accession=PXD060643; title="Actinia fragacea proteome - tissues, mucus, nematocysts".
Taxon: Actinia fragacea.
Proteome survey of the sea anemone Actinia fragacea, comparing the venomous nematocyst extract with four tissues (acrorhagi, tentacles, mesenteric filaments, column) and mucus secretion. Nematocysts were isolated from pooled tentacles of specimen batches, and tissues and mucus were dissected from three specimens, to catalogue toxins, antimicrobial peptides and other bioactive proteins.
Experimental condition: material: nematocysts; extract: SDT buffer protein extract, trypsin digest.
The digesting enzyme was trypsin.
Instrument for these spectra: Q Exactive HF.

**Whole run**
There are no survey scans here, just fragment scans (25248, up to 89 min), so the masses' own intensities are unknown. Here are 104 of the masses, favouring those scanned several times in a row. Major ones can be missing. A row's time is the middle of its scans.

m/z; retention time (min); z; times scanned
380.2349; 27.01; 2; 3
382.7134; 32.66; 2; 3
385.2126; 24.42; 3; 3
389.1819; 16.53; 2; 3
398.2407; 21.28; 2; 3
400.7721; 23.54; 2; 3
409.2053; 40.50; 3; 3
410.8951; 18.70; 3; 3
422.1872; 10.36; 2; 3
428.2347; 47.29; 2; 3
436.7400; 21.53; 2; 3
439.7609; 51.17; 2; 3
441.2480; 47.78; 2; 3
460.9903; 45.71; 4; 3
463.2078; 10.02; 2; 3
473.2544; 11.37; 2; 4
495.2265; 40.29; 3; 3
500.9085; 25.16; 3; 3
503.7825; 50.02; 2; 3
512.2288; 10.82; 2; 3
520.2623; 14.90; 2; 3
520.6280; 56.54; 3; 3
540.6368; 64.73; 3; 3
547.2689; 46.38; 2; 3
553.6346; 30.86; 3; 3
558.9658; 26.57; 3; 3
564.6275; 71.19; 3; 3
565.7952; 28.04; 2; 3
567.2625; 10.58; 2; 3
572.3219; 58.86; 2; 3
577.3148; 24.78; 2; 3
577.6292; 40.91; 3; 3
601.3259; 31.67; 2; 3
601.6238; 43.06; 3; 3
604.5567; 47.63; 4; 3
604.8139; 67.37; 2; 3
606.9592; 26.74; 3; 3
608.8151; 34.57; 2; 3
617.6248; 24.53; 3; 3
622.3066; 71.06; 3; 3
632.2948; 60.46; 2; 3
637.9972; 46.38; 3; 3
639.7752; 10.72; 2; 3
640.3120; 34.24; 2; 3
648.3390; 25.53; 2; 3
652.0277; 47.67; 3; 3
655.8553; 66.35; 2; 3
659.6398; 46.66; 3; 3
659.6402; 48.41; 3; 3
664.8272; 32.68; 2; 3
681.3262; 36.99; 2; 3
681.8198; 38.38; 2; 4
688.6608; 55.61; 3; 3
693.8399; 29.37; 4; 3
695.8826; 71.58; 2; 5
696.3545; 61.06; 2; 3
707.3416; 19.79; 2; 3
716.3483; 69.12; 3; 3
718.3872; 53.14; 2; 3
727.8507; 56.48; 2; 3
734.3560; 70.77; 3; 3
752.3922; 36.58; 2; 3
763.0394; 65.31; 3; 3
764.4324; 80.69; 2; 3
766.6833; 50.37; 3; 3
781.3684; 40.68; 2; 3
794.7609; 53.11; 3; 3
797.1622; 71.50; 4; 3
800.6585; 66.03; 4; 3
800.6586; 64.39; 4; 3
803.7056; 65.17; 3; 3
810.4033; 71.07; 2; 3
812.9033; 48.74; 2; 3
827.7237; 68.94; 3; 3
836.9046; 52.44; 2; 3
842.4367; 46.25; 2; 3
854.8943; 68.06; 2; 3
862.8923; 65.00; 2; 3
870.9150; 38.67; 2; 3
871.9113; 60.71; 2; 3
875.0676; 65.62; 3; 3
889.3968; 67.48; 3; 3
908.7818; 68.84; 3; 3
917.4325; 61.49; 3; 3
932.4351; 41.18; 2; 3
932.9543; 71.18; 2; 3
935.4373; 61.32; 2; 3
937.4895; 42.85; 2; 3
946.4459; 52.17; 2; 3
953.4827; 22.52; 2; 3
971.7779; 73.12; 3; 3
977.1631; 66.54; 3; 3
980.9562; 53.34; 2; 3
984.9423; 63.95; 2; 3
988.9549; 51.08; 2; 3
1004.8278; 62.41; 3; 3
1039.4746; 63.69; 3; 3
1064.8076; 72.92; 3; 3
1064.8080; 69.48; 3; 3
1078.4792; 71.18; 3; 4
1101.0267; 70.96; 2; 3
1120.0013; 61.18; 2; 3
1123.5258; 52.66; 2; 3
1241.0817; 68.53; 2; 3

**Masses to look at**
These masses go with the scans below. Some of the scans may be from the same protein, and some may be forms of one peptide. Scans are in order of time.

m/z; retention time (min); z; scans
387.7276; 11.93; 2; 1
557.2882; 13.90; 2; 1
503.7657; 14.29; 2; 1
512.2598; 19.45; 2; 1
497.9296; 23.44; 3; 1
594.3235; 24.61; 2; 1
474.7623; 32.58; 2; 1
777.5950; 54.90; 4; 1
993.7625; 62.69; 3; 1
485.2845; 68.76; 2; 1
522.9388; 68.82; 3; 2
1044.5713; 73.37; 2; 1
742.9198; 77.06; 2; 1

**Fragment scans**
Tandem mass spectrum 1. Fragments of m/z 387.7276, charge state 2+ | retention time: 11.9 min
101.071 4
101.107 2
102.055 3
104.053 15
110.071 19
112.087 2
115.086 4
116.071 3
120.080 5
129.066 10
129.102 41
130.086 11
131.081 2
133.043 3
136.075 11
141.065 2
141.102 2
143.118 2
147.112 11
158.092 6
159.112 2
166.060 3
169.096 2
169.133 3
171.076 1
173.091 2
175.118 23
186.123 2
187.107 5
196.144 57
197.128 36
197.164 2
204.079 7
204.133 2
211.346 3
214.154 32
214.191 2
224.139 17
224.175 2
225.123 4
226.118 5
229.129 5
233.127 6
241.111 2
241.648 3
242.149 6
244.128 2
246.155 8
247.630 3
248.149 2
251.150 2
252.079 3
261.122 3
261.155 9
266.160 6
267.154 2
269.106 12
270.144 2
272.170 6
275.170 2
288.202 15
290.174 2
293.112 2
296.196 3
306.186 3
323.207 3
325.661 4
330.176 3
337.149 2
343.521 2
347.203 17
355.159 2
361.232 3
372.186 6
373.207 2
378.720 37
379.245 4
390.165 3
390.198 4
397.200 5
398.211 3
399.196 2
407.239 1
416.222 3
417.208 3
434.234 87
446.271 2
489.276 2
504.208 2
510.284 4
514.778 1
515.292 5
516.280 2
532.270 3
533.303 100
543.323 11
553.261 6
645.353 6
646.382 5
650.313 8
Interpreted peaks: 175.118 -> y1 | 246.155 -> y2 | 347.203 -> y3 | 434.234 -> y4 | 533.303 -> y5 | 267.154 -> y5++ | 646.382 -> y6 | 242.149 -> b2 | 158.092 -> y1-NH3 | 229.129 -> y2-NH3 | 330.176 -> y3-NH3 | 416.222 -> y4-H2O | 417.208 -> y4-NH3 | 515.292 -> y5-H2O | 516.280 -> y5-NH3 | 224.139 -> b2-H2O | 225.123 -> b2-NH3 | 323.207 -> b3-H2O | 101.071 -> a1 | 214.154 -> a2 | 378.720 -> precursor-H2O++ | 159.112 -> int VS-CO | 169.096 -> int VS-H2O | 173.091 -> int TA | 187.107 -> int VS | 112.087 -> imm(R-NH3)
Putative peptide: QIVSTAR (confidence 99%)
Further peaks fit a co-eluting peptide: MHKIPYENK [z=3] - 147.112 -> y1 | 261.155 -> y2 | 269.106 -> b2 | 390.198 -> y3 | 397.200 -> b3 | 510.284 -> b4 | 553.261 -> y4 | 650.313 -> y5

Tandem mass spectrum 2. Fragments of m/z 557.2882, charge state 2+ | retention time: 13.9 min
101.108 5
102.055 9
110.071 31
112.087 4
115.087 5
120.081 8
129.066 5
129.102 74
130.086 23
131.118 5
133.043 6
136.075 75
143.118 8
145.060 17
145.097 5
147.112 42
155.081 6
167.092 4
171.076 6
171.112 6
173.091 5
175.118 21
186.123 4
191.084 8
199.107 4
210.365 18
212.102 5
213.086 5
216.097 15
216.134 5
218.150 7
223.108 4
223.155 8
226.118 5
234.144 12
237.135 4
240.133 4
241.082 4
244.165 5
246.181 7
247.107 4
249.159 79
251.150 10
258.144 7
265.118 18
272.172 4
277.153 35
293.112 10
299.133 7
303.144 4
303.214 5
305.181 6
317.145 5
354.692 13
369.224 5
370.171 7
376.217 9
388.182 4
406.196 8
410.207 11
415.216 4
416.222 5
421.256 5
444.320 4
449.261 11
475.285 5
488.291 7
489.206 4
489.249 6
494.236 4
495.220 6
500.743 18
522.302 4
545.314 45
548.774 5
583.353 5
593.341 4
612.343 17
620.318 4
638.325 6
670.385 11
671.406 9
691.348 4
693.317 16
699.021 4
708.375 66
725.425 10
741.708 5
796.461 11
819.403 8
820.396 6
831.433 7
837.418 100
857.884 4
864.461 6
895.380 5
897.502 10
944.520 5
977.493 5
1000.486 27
Interpreted peaks: 175.118 -> y1 | 303.214 -> y2 | 488.291 -> y4 | 545.314 -> y5 | 708.375 -> y6 | 354.692 -> y6++ | 837.418 -> y7 | 1000.486 -> y8 | 500.743 -> y8++ | 277.153 -> b2 | 406.196 -> b3 | 691.348 -> y6-NH3 | 819.403 -> y7-H2O | 820.396 -> y7-NH3 | 410.207 -> y7-H2O++ | 388.182 -> b3-H2O | 249.159 -> a2 | 548.774 -> precursor-NH3++ | 129.066 -> int GA | 265.118 -> int YE-CO | 293.112 -> int YE | 101.108 -> imm(K) | 102.055 -> imm(E) | 112.087 -> imm(R-NH3) | 136.075 -> imm(Y)
Putative peptide: LYEYGANKR (confidence 99%)

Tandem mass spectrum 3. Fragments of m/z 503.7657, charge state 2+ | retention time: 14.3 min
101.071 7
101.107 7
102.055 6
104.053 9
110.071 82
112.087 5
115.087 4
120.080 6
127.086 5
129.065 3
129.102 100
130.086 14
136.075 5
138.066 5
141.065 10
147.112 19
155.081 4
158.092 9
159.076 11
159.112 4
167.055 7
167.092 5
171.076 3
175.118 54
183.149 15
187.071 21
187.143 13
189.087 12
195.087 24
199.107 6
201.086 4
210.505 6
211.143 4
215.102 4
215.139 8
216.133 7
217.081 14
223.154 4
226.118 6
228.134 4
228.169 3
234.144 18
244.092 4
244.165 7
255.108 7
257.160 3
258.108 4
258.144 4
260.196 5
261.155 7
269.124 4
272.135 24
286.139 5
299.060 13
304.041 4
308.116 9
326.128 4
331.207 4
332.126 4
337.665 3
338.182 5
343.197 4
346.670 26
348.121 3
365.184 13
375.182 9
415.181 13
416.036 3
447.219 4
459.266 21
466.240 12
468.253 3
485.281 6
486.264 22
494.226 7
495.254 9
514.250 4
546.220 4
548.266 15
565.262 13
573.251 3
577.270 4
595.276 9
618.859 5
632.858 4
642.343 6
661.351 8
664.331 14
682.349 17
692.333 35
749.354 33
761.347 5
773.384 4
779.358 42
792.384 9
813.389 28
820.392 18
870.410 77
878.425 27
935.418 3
Interpreted peaks: 147.112 -> y1 | 234.144 -> y2 | 365.184 -> y3 | 494.226 -> y4 | 565.262 -> y5 | 664.331 -> y6 | 779.358 -> y7 | 878.425 -> y8 | 228.169 -> b2 | 343.197 -> b3 | 642.343 -> b6 | 773.384 -> b7 | 129.102 -> y1-H2O | 130.086 -> y1-NH3 | 216.133 -> y2-H2O | 761.347 -> y7-H2O | 211.143 -> b2-NH3 | 101.107 -> a1 | 495.254 -> precursor-NH3++ | 102.055 -> imm(E) | 104.053 -> imm(M)
Putative peptide: KVDVAEMSK (confidence 99%)

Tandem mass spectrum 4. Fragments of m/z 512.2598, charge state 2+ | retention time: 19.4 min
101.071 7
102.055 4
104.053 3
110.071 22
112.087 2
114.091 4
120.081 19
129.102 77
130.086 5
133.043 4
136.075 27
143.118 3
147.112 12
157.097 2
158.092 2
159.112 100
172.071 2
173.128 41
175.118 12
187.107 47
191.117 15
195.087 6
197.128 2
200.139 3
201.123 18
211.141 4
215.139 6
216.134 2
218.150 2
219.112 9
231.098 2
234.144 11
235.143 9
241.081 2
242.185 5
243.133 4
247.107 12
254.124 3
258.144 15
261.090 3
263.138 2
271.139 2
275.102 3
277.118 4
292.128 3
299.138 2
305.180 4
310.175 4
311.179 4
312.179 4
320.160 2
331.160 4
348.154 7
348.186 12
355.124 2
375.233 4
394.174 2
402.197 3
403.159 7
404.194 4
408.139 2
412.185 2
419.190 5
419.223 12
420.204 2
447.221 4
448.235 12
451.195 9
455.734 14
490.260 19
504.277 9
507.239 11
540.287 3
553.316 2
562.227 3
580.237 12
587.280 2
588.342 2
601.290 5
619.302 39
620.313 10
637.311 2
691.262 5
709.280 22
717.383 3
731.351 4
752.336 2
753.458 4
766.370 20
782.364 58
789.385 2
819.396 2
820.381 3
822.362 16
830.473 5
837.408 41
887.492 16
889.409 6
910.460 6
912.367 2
Interpreted peaks: 147.112 -> y1 | 234.144 -> y2 | 348.186 -> y3 | 419.223 -> y4 | 490.260 -> y5 | 619.302 -> y6 | 766.370 -> y7 | 837.408 -> y8 | 187.107 -> b2 | 258.144 -> b3 | 129.102 -> y1-H2O | 130.086 -> y1-NH3 | 216.134 -> y2-H2O | 331.160 -> y3-NH3 | 402.197 -> y4-NH3 | 601.290 -> y6-H2O | 819.396 -> y8-H2O | 820.381 -> y8-NH3 | 587.280 -> b6-H2O | 159.112 -> a2 | 348.154 -> int AFE | 419.190 -> int AFEA | 447.221 -> int VAFE | 102.055 -> imm(E) | 120.081 -> imm(F)
Putative peptide: SVAFEAANSK (confidence 99%)

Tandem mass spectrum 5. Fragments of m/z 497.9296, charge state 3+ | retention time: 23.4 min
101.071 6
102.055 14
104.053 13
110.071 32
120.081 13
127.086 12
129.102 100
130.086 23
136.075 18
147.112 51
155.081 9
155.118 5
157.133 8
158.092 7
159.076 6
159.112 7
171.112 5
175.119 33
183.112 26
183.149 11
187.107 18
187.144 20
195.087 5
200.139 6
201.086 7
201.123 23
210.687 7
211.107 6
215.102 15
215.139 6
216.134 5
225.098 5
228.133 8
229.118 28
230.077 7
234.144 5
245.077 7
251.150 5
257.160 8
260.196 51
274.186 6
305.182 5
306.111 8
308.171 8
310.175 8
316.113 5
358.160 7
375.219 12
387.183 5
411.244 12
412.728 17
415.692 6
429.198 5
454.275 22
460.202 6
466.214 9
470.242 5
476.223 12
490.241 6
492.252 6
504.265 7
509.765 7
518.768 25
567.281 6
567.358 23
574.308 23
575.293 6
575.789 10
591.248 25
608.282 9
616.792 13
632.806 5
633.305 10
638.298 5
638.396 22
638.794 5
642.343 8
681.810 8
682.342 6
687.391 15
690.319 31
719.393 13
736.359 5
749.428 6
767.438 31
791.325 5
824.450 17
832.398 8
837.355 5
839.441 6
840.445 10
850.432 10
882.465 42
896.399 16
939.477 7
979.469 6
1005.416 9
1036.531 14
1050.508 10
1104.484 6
Against scan 3, the neutral mass is about 485.25 Da heavier. The peaks in common include scan 3's b6 and y1. Shifted by that mass: scan 3's y2 to 719.393 (y6 here), y3 to 850.432 (y7 here), y4 to 979.469 (y8 here), y5 to 1050.508 (y9 here).
Interpreted peaks: 147.112 -> y1 | 260.196 -> y2 | 375.219 -> y3 | 504.265 -> y4 | 719.393 -> y6 | 850.432 -> y7 | 979.469 -> y8 | 490.241 -> y8++ | 1050.508 -> y9 | 575.293 -> y10++ | 632.806 -> y11++ | 682.342 -> y12++ | 642.343 -> b6 | 616.792 -> b11++ | 129.102 -> y1-H2O | 130.086 -> y1-NH3 | 308.171 -> y5-NH3++ | 608.282 -> b11-NH3++ | 492.252 -> precursor-NH3+++ | 358.160 -> int EDI | 460.202 -> int SKED | 102.055 -> imm(E) | 104.053 -> imm(M)
Putative peptide: KVDVAEMSKEDIK (confidence 99%)

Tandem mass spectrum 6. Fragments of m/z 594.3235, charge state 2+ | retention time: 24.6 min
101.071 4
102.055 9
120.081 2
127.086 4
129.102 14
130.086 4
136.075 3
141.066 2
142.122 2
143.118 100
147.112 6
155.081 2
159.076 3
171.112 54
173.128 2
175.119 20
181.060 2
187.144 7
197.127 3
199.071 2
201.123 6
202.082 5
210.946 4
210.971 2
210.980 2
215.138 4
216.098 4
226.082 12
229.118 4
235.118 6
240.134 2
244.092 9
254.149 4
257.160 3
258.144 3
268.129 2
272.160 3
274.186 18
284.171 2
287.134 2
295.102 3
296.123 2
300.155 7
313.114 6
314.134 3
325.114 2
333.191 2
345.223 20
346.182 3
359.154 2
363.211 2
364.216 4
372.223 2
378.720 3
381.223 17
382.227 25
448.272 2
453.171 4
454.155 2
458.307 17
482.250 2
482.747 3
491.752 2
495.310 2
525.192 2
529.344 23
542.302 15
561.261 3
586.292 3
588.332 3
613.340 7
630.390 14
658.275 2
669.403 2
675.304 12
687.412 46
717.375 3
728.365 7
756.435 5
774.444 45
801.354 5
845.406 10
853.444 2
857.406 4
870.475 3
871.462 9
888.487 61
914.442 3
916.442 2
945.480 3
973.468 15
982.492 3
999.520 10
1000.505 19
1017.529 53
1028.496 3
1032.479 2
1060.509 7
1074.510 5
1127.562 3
Interpreted peaks: 175.119 -> y1 | 274.186 -> y2 | 345.223 -> y3 | 458.307 -> y4 | 529.344 -> y5 | 630.390 -> y6 | 687.412 -> y7 | 774.444 -> y8 | 888.487 -> y9 | 1017.529 -> y10 | 171.112 -> b2 | 300.155 -> b3 | 257.160 -> y2-NH3 | 669.403 -> y7-H2O | 756.435 -> y8-H2O | 378.720 -> y8-H2O++ | 870.475 -> y9-H2O | 871.462 -> y9-NH3 | 999.520 -> y10-H2O | 1000.505 -> y10-NH3 | 143.118 -> a2 | 272.160 -> a3 | 141.066 -> int GT-H2O | 159.076 -> int GT | 201.123 -> int VE-CO | 202.082 -> int NS | 216.098 -> int EN-CO | 226.082 -> int EN-H2O | 229.118 -> int VE | 244.092 -> int EN | 102.055 -> imm(E)
Putative peptide: AVENSGTALAVR (confidence 99%)

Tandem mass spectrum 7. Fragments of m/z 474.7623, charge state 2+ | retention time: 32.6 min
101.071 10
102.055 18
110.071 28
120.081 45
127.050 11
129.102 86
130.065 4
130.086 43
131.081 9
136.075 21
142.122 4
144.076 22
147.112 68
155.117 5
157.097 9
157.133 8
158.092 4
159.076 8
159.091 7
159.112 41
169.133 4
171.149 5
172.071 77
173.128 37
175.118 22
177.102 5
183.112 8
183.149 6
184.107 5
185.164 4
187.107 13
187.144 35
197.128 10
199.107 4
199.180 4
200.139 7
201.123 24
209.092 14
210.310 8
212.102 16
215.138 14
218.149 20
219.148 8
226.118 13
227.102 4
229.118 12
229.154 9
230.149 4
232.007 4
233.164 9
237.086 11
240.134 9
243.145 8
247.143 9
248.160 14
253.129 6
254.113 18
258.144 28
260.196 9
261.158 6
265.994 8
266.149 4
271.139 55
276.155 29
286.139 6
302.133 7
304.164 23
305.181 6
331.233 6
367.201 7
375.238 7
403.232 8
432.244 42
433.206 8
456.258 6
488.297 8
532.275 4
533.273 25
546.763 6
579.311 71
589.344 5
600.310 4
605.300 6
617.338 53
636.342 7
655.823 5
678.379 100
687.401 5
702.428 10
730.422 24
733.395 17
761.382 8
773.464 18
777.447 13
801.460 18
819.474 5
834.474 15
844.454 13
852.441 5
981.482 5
Interpreted peaks: 147.112 -> y1 | 276.155 -> y2 | 432.244 -> y4 | 579.311 -> y5 | 678.379 -> y6 | 777.447 -> y7 | 834.474 -> y8 | 172.071 -> b2 | 271.139 -> b3 | 129.102 -> y1-H2O | 130.086 -> y1-NH3 | 258.144 -> y2-H2O | 253.129 -> b3-H2O | 254.113 -> b3-NH3 | 144.076 -> a2 | 243.145 -> a3 | 286.139 -> int GVE | 304.164 -> int VFG | 403.232 -> int GVVF | 433.206 -> int FGVE | 102.055 -> imm(E) | 120.081 -> imm(F)
Putative peptide: NGVVFGVEK (confidence 99%)

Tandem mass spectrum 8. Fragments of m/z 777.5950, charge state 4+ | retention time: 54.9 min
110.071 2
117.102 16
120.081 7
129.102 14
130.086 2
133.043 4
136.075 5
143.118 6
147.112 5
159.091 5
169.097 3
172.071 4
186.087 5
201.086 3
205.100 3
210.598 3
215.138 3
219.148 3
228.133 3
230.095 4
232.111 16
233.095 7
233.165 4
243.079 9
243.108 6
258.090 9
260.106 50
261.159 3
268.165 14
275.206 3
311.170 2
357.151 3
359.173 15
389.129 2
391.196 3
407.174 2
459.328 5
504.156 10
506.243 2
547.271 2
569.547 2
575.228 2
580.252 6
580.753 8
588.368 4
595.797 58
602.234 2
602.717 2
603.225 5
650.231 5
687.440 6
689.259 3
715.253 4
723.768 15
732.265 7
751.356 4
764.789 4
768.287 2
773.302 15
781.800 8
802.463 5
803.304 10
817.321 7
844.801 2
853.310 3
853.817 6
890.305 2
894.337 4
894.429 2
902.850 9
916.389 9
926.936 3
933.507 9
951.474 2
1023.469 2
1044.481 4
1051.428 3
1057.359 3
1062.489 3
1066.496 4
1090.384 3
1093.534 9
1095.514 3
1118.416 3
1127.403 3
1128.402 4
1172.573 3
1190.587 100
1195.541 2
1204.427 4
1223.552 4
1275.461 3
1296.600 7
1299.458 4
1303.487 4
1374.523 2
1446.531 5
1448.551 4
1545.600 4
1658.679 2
Interpreted peaks: 147.112 -> y1 | 275.206 -> y2 | 459.328 -> y4 | 588.368 -> y5 | 687.440 -> y6 | 802.463 -> y7 | 933.507 -> y8 | 1093.534 -> y9 | 547.271 -> y9++ | 1190.587 -> y10 | 595.797 -> y10++ | 260.106 -> b2 | 359.173 -> b3 | 506.243 -> b4 | 689.259 -> b12++ | 1448.551 -> b13 | 781.800 -> b14++ | 817.321 -> b15++ | 902.850 -> b17++ | 129.102 -> y1-H2O | 130.086 -> y1-NH3 | 1172.573 -> y10-H2O | 894.337 -> b17-NH3++ | 232.111 -> a2 | 172.071 -> int NG | 186.087 -> int AN | 201.086 -> int EA | 230.095 -> int PC[+57.0215]-CO | 243.108 -> int ANG | 258.090 -> int PC[+57.0215] | 268.165 -> int GIP | 357.151 -> int NANG | 389.129 -> int PC[+57.0215]M | 407.174 -> int C[+57.0215]VF | 504.156 -> int PC[+57.0215]MD | 603.225 -> int PC[+57.0215]MDV | 732.265 -> int PC[+57.0215]MDVE | 110.071 -> imm(H) | 120.081 -> imm(F) | 133.043 -> imm(C(cam))
Putative peptide: VC[+57.0215]VFGDASHC[+57.0215]DEANANGIPC[+57.0215]MDVEALKK (confidence 99%)

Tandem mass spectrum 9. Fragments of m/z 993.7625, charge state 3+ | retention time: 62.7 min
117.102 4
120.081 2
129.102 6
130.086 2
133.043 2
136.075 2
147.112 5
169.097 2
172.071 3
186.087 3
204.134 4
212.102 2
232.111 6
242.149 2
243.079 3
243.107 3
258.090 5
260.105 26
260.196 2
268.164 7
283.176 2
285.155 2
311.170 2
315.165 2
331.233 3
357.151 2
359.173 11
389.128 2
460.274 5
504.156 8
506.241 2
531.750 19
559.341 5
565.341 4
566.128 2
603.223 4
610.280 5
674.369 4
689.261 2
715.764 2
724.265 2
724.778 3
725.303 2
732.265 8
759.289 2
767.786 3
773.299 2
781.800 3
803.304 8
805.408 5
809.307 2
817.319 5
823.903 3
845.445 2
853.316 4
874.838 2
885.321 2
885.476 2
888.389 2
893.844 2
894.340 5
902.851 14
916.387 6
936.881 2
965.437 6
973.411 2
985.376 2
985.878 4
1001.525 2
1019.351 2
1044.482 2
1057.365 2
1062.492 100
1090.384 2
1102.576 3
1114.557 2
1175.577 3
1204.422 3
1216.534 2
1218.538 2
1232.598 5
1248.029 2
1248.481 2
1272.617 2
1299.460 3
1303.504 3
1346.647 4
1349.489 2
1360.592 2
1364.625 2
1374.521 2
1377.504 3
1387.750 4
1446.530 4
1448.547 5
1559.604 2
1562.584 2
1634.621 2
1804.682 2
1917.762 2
Relative to scan 8, the neutral mass is about 128.09 Da lighter. Shared peaks include scan 8's b3, b4, b12++, b13, b14++, b15++, b17++ and y1. Shifted by that mass: that scan's y5 to 460.274 (y4 here), y6 to 559.341 (y5 here), y7 to 674.369 (y6 here), y8 to 805.408 (y7 here), y9 to 965.437 (y8 here).
Interpreted peaks: 147.112 -> y1 | 260.196 -> y2 | 331.233 -> y3 | 460.274 -> y4 | 559.341 -> y5 | 674.369 -> y6 | 805.408 -> y7 | 965.437 -> y8 | 1062.492 -> y9 | 531.750 -> y9++ | 1175.577 -> y10 | 1232.598 -> y11 | 1346.647 -> y12 | 1360.592 -> y25++ | 260.105 -> b2 | 359.173 -> b3 | 506.241 -> b4 | 973.411 -> b9 | 1248.481 -> b11 | 1377.504 -> b12 | 689.261 -> b12++ | 1448.547 -> b13 | 724.778 -> b13++ | 1562.584 -> b14 | 781.800 -> b14++ | 817.319 -> b15++ | 1804.682 -> b17 | 902.851 -> b17++ | 1917.762 -> b18 | 129.102 -> y1-H2O | 130.086 -> y1-NH3 | 1044.482 -> y9-H2O | 893.844 -> b17-H2O++ | 894.340 -> b17-NH3++ | 232.111 -> a2 | 172.071 -> int NG | 186.087 -> int AN | 243.107 -> int ANG | 258.090 -> int PC[+57.0215] | 268.164 -> int GIP | 285.155 -> int NGI | 357.151 -> int NANG | 389.128 -> int PC[+57.0215]M | 504.156 -> int PC[+57.0215]MD | 603.223 -> int PC[+57.0215]MDV | 732.265 -> int PC[+57.0215]MDVE | 120.081 -> imm(F) | 133.043 -> imm(C(cam))
Putative peptide: VC[+57.0215]VFGDASHC[+57.0215]DEANANGIPC[+57.0215]MDVEALK (confidence 99%)

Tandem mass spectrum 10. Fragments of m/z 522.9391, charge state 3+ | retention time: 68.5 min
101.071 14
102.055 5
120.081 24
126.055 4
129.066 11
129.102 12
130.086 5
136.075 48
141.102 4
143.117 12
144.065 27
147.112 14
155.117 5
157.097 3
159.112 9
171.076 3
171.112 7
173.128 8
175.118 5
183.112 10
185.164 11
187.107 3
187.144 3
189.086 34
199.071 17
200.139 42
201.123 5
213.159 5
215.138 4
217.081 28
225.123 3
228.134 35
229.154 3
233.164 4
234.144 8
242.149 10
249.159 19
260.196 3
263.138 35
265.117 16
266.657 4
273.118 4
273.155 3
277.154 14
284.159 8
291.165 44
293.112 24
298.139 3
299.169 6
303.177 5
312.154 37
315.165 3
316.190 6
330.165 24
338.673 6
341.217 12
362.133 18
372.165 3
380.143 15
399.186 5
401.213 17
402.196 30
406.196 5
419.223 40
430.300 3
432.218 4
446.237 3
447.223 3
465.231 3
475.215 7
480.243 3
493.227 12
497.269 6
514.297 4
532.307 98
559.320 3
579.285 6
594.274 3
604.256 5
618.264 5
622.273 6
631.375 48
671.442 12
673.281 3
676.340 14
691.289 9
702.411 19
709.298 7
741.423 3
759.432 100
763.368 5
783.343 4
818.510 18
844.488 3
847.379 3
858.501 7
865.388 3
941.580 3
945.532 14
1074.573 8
Interpreted peaks: 147.112 -> y1 | 234.144 -> y2 | 291.165 -> y3 | 419.223 -> y4 | 532.307 -> y5 | 266.657 -> y5++ | 631.375 -> y6 | 316.190 -> y6++ | 702.411 -> y7 | 759.432 -> y8 | 858.501 -> y9 | 945.532 -> y10 | 1074.573 -> y11 | 217.081 -> b2 | 330.165 -> b3 | 493.227 -> b4 | 622.273 -> b5 | 709.298 -> b6 | 865.388 -> b8 | 129.102 -> y1-H2O | 130.086 -> y1-NH3 | 273.155 -> y3-H2O | 401.213 -> y4-H2O | 402.196 -> y4-NH3 | 514.297 -> y5-H2O | 741.423 -> y8-H2O | 199.071 -> b2-H2O | 312.154 -> b3-H2O | 475.215 -> b4-H2O | 604.256 -> b5-H2O | 691.289 -> b6-H2O | 847.379 -> b8-H2O | 189.086 -> a2 | 465.231 -> a4 | 594.274 -> a5 | 129.066 -> int GA | 143.117 -> int AV-CO | 157.097 -> int VG | 159.112 -> int SV-CO | 171.112 -> int AV | 185.164 -> int VL-CO | 187.107 -> int SV | 187.144 -> int TL-CO | 213.159 -> int VL | 215.138 -> int TL | 228.134 -> int VGA | 242.149 -> int LQ | 249.159 -> int LY-CO | 265.117 -> int YE-CO | 273.118 -> int QGS | 277.154 -> int LY | 293.112 -> int YE | 299.169 -> int LQG | 315.165 -> int SVGA | 341.217 -> int VLQ | 362.133 -> int YES-H2O | 380.143 -> int YES | 406.196 -> int LYE | 101.071 -> imm(Q) | 102.055 -> imm(E) | 136.075 -> imm(Y)
Putative peptide: DTLYESVGAVLQGSK (confidence 99%)

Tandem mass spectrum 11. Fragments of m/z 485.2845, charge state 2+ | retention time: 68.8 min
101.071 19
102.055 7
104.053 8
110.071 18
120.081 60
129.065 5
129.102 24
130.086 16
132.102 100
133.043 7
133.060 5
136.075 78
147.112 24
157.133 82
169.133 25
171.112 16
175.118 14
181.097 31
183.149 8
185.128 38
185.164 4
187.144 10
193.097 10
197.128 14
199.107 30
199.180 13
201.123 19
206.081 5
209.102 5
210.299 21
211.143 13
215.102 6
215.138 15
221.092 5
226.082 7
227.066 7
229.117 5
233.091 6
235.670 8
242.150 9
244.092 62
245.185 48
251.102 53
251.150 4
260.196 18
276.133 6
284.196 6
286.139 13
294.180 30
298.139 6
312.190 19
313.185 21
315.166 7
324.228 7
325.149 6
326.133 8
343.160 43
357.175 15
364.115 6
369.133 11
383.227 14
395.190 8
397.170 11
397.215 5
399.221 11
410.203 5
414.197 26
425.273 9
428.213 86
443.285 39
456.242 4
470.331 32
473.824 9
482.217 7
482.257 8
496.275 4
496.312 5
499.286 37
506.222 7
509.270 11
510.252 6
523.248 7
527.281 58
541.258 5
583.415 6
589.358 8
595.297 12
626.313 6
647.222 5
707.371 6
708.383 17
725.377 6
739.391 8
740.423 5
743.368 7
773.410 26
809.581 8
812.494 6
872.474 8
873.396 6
Interpreted peaks: 132.102 -> y1 | 245.185 -> y2 | 443.285 -> y4 | 185.128 -> b2 | 313.185 -> b3 | 428.213 -> b4 | 527.281 -> b5 | 725.377 -> b7 | 425.273 -> y4-H2O | 410.203 -> b4-H2O | 509.270 -> b5-H2O | 510.252 -> b5-NH3 | 707.371 -> b7-H2O | 157.133 -> a2 | 499.286 -> a5 | 294.180 -> int PTL-H2O | 312.190 -> int PTL | 343.160 -> int QDV | 357.175 -> int IQD | 456.242 -> int IQDV | 101.071 -> imm(Q)
Putative peptide: AIQDVPTLI (confidence 99%)
Further peaks fit a co-eluting peptide: DYC[+57.0215]AHLLIPLLK [z=3] - 147.112 -> y1 | 260.196 -> y2 | 470.331 -> y4 | 583.415 -> y5 | 647.222 -> b5 | 809.581 -> y7 | 873.396 -> b7

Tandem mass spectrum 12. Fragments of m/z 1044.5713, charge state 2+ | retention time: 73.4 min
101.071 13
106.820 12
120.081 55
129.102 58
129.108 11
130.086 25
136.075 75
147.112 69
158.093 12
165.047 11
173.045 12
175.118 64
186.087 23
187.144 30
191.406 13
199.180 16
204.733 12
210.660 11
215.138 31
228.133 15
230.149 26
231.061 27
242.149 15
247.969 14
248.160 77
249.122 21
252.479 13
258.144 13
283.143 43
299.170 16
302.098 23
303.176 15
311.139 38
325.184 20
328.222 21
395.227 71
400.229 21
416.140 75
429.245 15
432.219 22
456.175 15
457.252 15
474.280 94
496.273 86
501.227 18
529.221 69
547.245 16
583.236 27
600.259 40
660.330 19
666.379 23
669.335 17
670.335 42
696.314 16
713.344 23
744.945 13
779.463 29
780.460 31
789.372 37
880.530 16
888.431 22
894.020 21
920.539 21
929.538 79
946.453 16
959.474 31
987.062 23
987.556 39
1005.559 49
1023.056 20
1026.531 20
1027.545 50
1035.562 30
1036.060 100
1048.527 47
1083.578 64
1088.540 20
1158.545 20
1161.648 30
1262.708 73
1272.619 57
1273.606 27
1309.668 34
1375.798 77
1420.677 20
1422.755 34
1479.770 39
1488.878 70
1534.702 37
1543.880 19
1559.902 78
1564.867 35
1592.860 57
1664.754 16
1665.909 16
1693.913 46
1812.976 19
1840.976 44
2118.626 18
Interpreted peaks: 147.112 -> y1 | 248.160 -> y2 | 395.227 -> y3 | 496.273 -> y4 | 666.379 -> y6 | 779.463 -> y7 | 1005.559 -> y9 | 1161.648 -> y10 | 1262.708 -> y11 | 1375.798 -> y12 | 1488.878 -> y13 | 744.945 -> y13++ | 1559.902 -> y14 | 780.460 -> y14++ | 894.020 -> y16++ | 929.538 -> y17++ | 987.062 -> y18++ | 231.061 -> b2 | 302.098 -> b3 | 416.140 -> b4 | 529.221 -> b5 | 600.259 -> b6 | 713.344 -> b7 | 1083.578 -> b10 | 1309.668 -> b12 | 1422.755 -> b13 | 1479.770 -> b14 | 1592.860 -> b15 | 1693.913 -> b16 | 1840.976 -> b17 | 129.102 -> y1-H2O | 130.086 -> y1-NH3 | 230.149 -> y2-H2O | 987.556 -> y9-H2O | 920.539 -> y17-H2O++ | 583.236 -> b6-NH3 | 696.314 -> b7-NH3 | 501.227 -> a5 | 1564.867 -> a15 | 1665.909 -> a16 | 1812.976 -> a17 | 1035.562 -> precursor-H2O++ | 1036.060 -> precursor-NH3++ | 158.093 -> int AN-CO | 186.087 -> int AN | 187.144 -> int LT-CO | 215.138 -> int LT | 228.133 -> int NL | 249.122 -> int TF | 299.170 -> int ANL | 328.222 -> int LLT | 120.081 -> imm(F)
Putative peptide: DDANLALLTRPELGITFTK (confidence 99%)

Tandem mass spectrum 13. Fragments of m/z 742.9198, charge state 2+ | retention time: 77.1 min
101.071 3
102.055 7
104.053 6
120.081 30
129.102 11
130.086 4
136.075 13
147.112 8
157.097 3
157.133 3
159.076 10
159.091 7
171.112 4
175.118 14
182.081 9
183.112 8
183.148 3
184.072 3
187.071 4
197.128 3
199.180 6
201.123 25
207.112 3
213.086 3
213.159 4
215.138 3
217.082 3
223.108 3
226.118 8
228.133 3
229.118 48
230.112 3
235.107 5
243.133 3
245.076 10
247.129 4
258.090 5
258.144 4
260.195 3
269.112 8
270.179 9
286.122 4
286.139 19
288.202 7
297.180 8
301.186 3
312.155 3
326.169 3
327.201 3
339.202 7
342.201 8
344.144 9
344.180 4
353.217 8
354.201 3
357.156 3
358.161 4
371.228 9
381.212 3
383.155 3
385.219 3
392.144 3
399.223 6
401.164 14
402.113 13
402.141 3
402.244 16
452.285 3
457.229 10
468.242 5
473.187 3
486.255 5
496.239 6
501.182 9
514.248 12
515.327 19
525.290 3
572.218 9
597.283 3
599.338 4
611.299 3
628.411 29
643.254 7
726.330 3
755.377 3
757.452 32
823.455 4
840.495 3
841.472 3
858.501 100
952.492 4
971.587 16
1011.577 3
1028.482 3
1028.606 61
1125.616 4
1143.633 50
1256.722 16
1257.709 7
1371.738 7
Interpreted peaks: 175.118 -> y1 | 288.202 -> y2 | 402.244 -> y3 | 515.327 -> y4 | 628.411 -> y5 | 757.452 -> y6 | 858.501 -> y7 | 971.587 -> y8 | 1028.606 -> y9 | 1143.633 -> y10 | 1256.722 -> y11 | 1371.738 -> y12 | 229.118 -> b2 | 342.201 -> b3 | 457.229 -> b4 | 514.248 -> b5 | 385.219 -> y3-NH3 | 840.495 -> y7-H2O | 841.472 -> y7-NH3 | 1011.577 -> y9-NH3 | 1125.616 -> y10-H2O | 496.239 -> b5-H2O | 952.492 -> b9-H2O | 201.123 -> a2 | 486.255 -> a5 | 171.112 -> int GL | 197.128 -> int LT-H2O | 215.138 -> int LT | 228.133 -> int LN | 243.133 -> int EL | 286.139 -> int LDG | 326.169 -> int LTE-H2O | 344.144 -> int DLD | 344.180 -> int LTE | 399.223 -> int LDGL | 401.164 -> int DLDG | 102.055 -> imm(E)
Putative peptide: LDLDGLTELLNLR (confidence 99%)

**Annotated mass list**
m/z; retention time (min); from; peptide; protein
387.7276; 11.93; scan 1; QIVSTAR; Proteasome subunit alpha type (A0A6P8IEI2)
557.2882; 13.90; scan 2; LYEYGANKR; Proteasome subunit alpha type (A0A6P8IEI2)
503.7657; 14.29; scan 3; KVDVAEMSK; Glutamic acid-rich protein-like (A0A6P8J654)
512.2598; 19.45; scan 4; SVAFEAANSK; Uncharacterized protein LOC116295741 (A0A6P8I3Y7)
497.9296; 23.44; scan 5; KVDVAEMSKEDIK; Glutamic acid-rich protein-like (A0A6P8J654)
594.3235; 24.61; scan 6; AVENSGTALAVR; Proteasome subunit alpha type (A0A6P8IEI2)
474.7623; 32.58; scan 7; NGVVFGVEK; Proteasome subunit alpha type (A0A6P8IEI2)
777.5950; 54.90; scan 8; VC[+57.0215]VFGDASHC[+57.0215]DEANANGIPC[+57.0215]MDVEALKK; Ribosomal protein (A0A6P8IAQ9)
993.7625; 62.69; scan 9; VC[+57.0215]VFGDASHC[+57.0215]DEANANGIPC[+57.0215]MDVEALK; Ribosomal protein (A0A6P8IAQ9)
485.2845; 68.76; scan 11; AIQDVPTLI; glycogenin glucosyltransferase (A0A6P8HJB6)
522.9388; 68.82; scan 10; DTLYESVGAVLQGSK; Ribosomal protein (A0A6P8IAQ9)
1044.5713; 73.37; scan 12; DDANLALLTRPELGITFTK; glycogenin glucosyltransferase (A0A6P8HJB6)
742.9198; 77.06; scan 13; LDLDGLTELLNLR; Uncharacterized protein LOC116295741 (A0A6P8I3Y7)

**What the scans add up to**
- Scans 1, 2, 6 and 7: 4 peptides of Proteasome subunit alpha type (LOC116300544, A0A6P8IEI2, Actinia tenebrosa). These scans cover residues 30-41, 44-52, 58-66 and 87-93 of its 254 residues.
- Scans 3 and 5: 2 peptides of Glutamic acid-rich protein-like (LOC116308865, A0A6P8J654, Actinia tenebrosa). These scans cover residues 76-88 of its 157 residues.
- Scans 4 and 13: 2 peptides of Uncharacterized protein LOC116295741 (LOC116295741, A0A6P8I3Y7, Actinia tenebrosa). These scans cover residues 55-67 and 120-129 of its 746 residues.
- Scans 8, 9 and 10: 3 peptides of Ribosomal protein (LOC116298102, A0A6P8IAQ9, Actinia tenebrosa). These scans cover residues 7-21 and 64-91 of its 216 residues.
- Scans 11 and 12: 2 peptides of glycogenin glucosyltransferase (LOC116291870, A0A6P8HJB6, Actinia tenebrosa). These scans cover residues 73-91 and 438-446 of its 446 residues.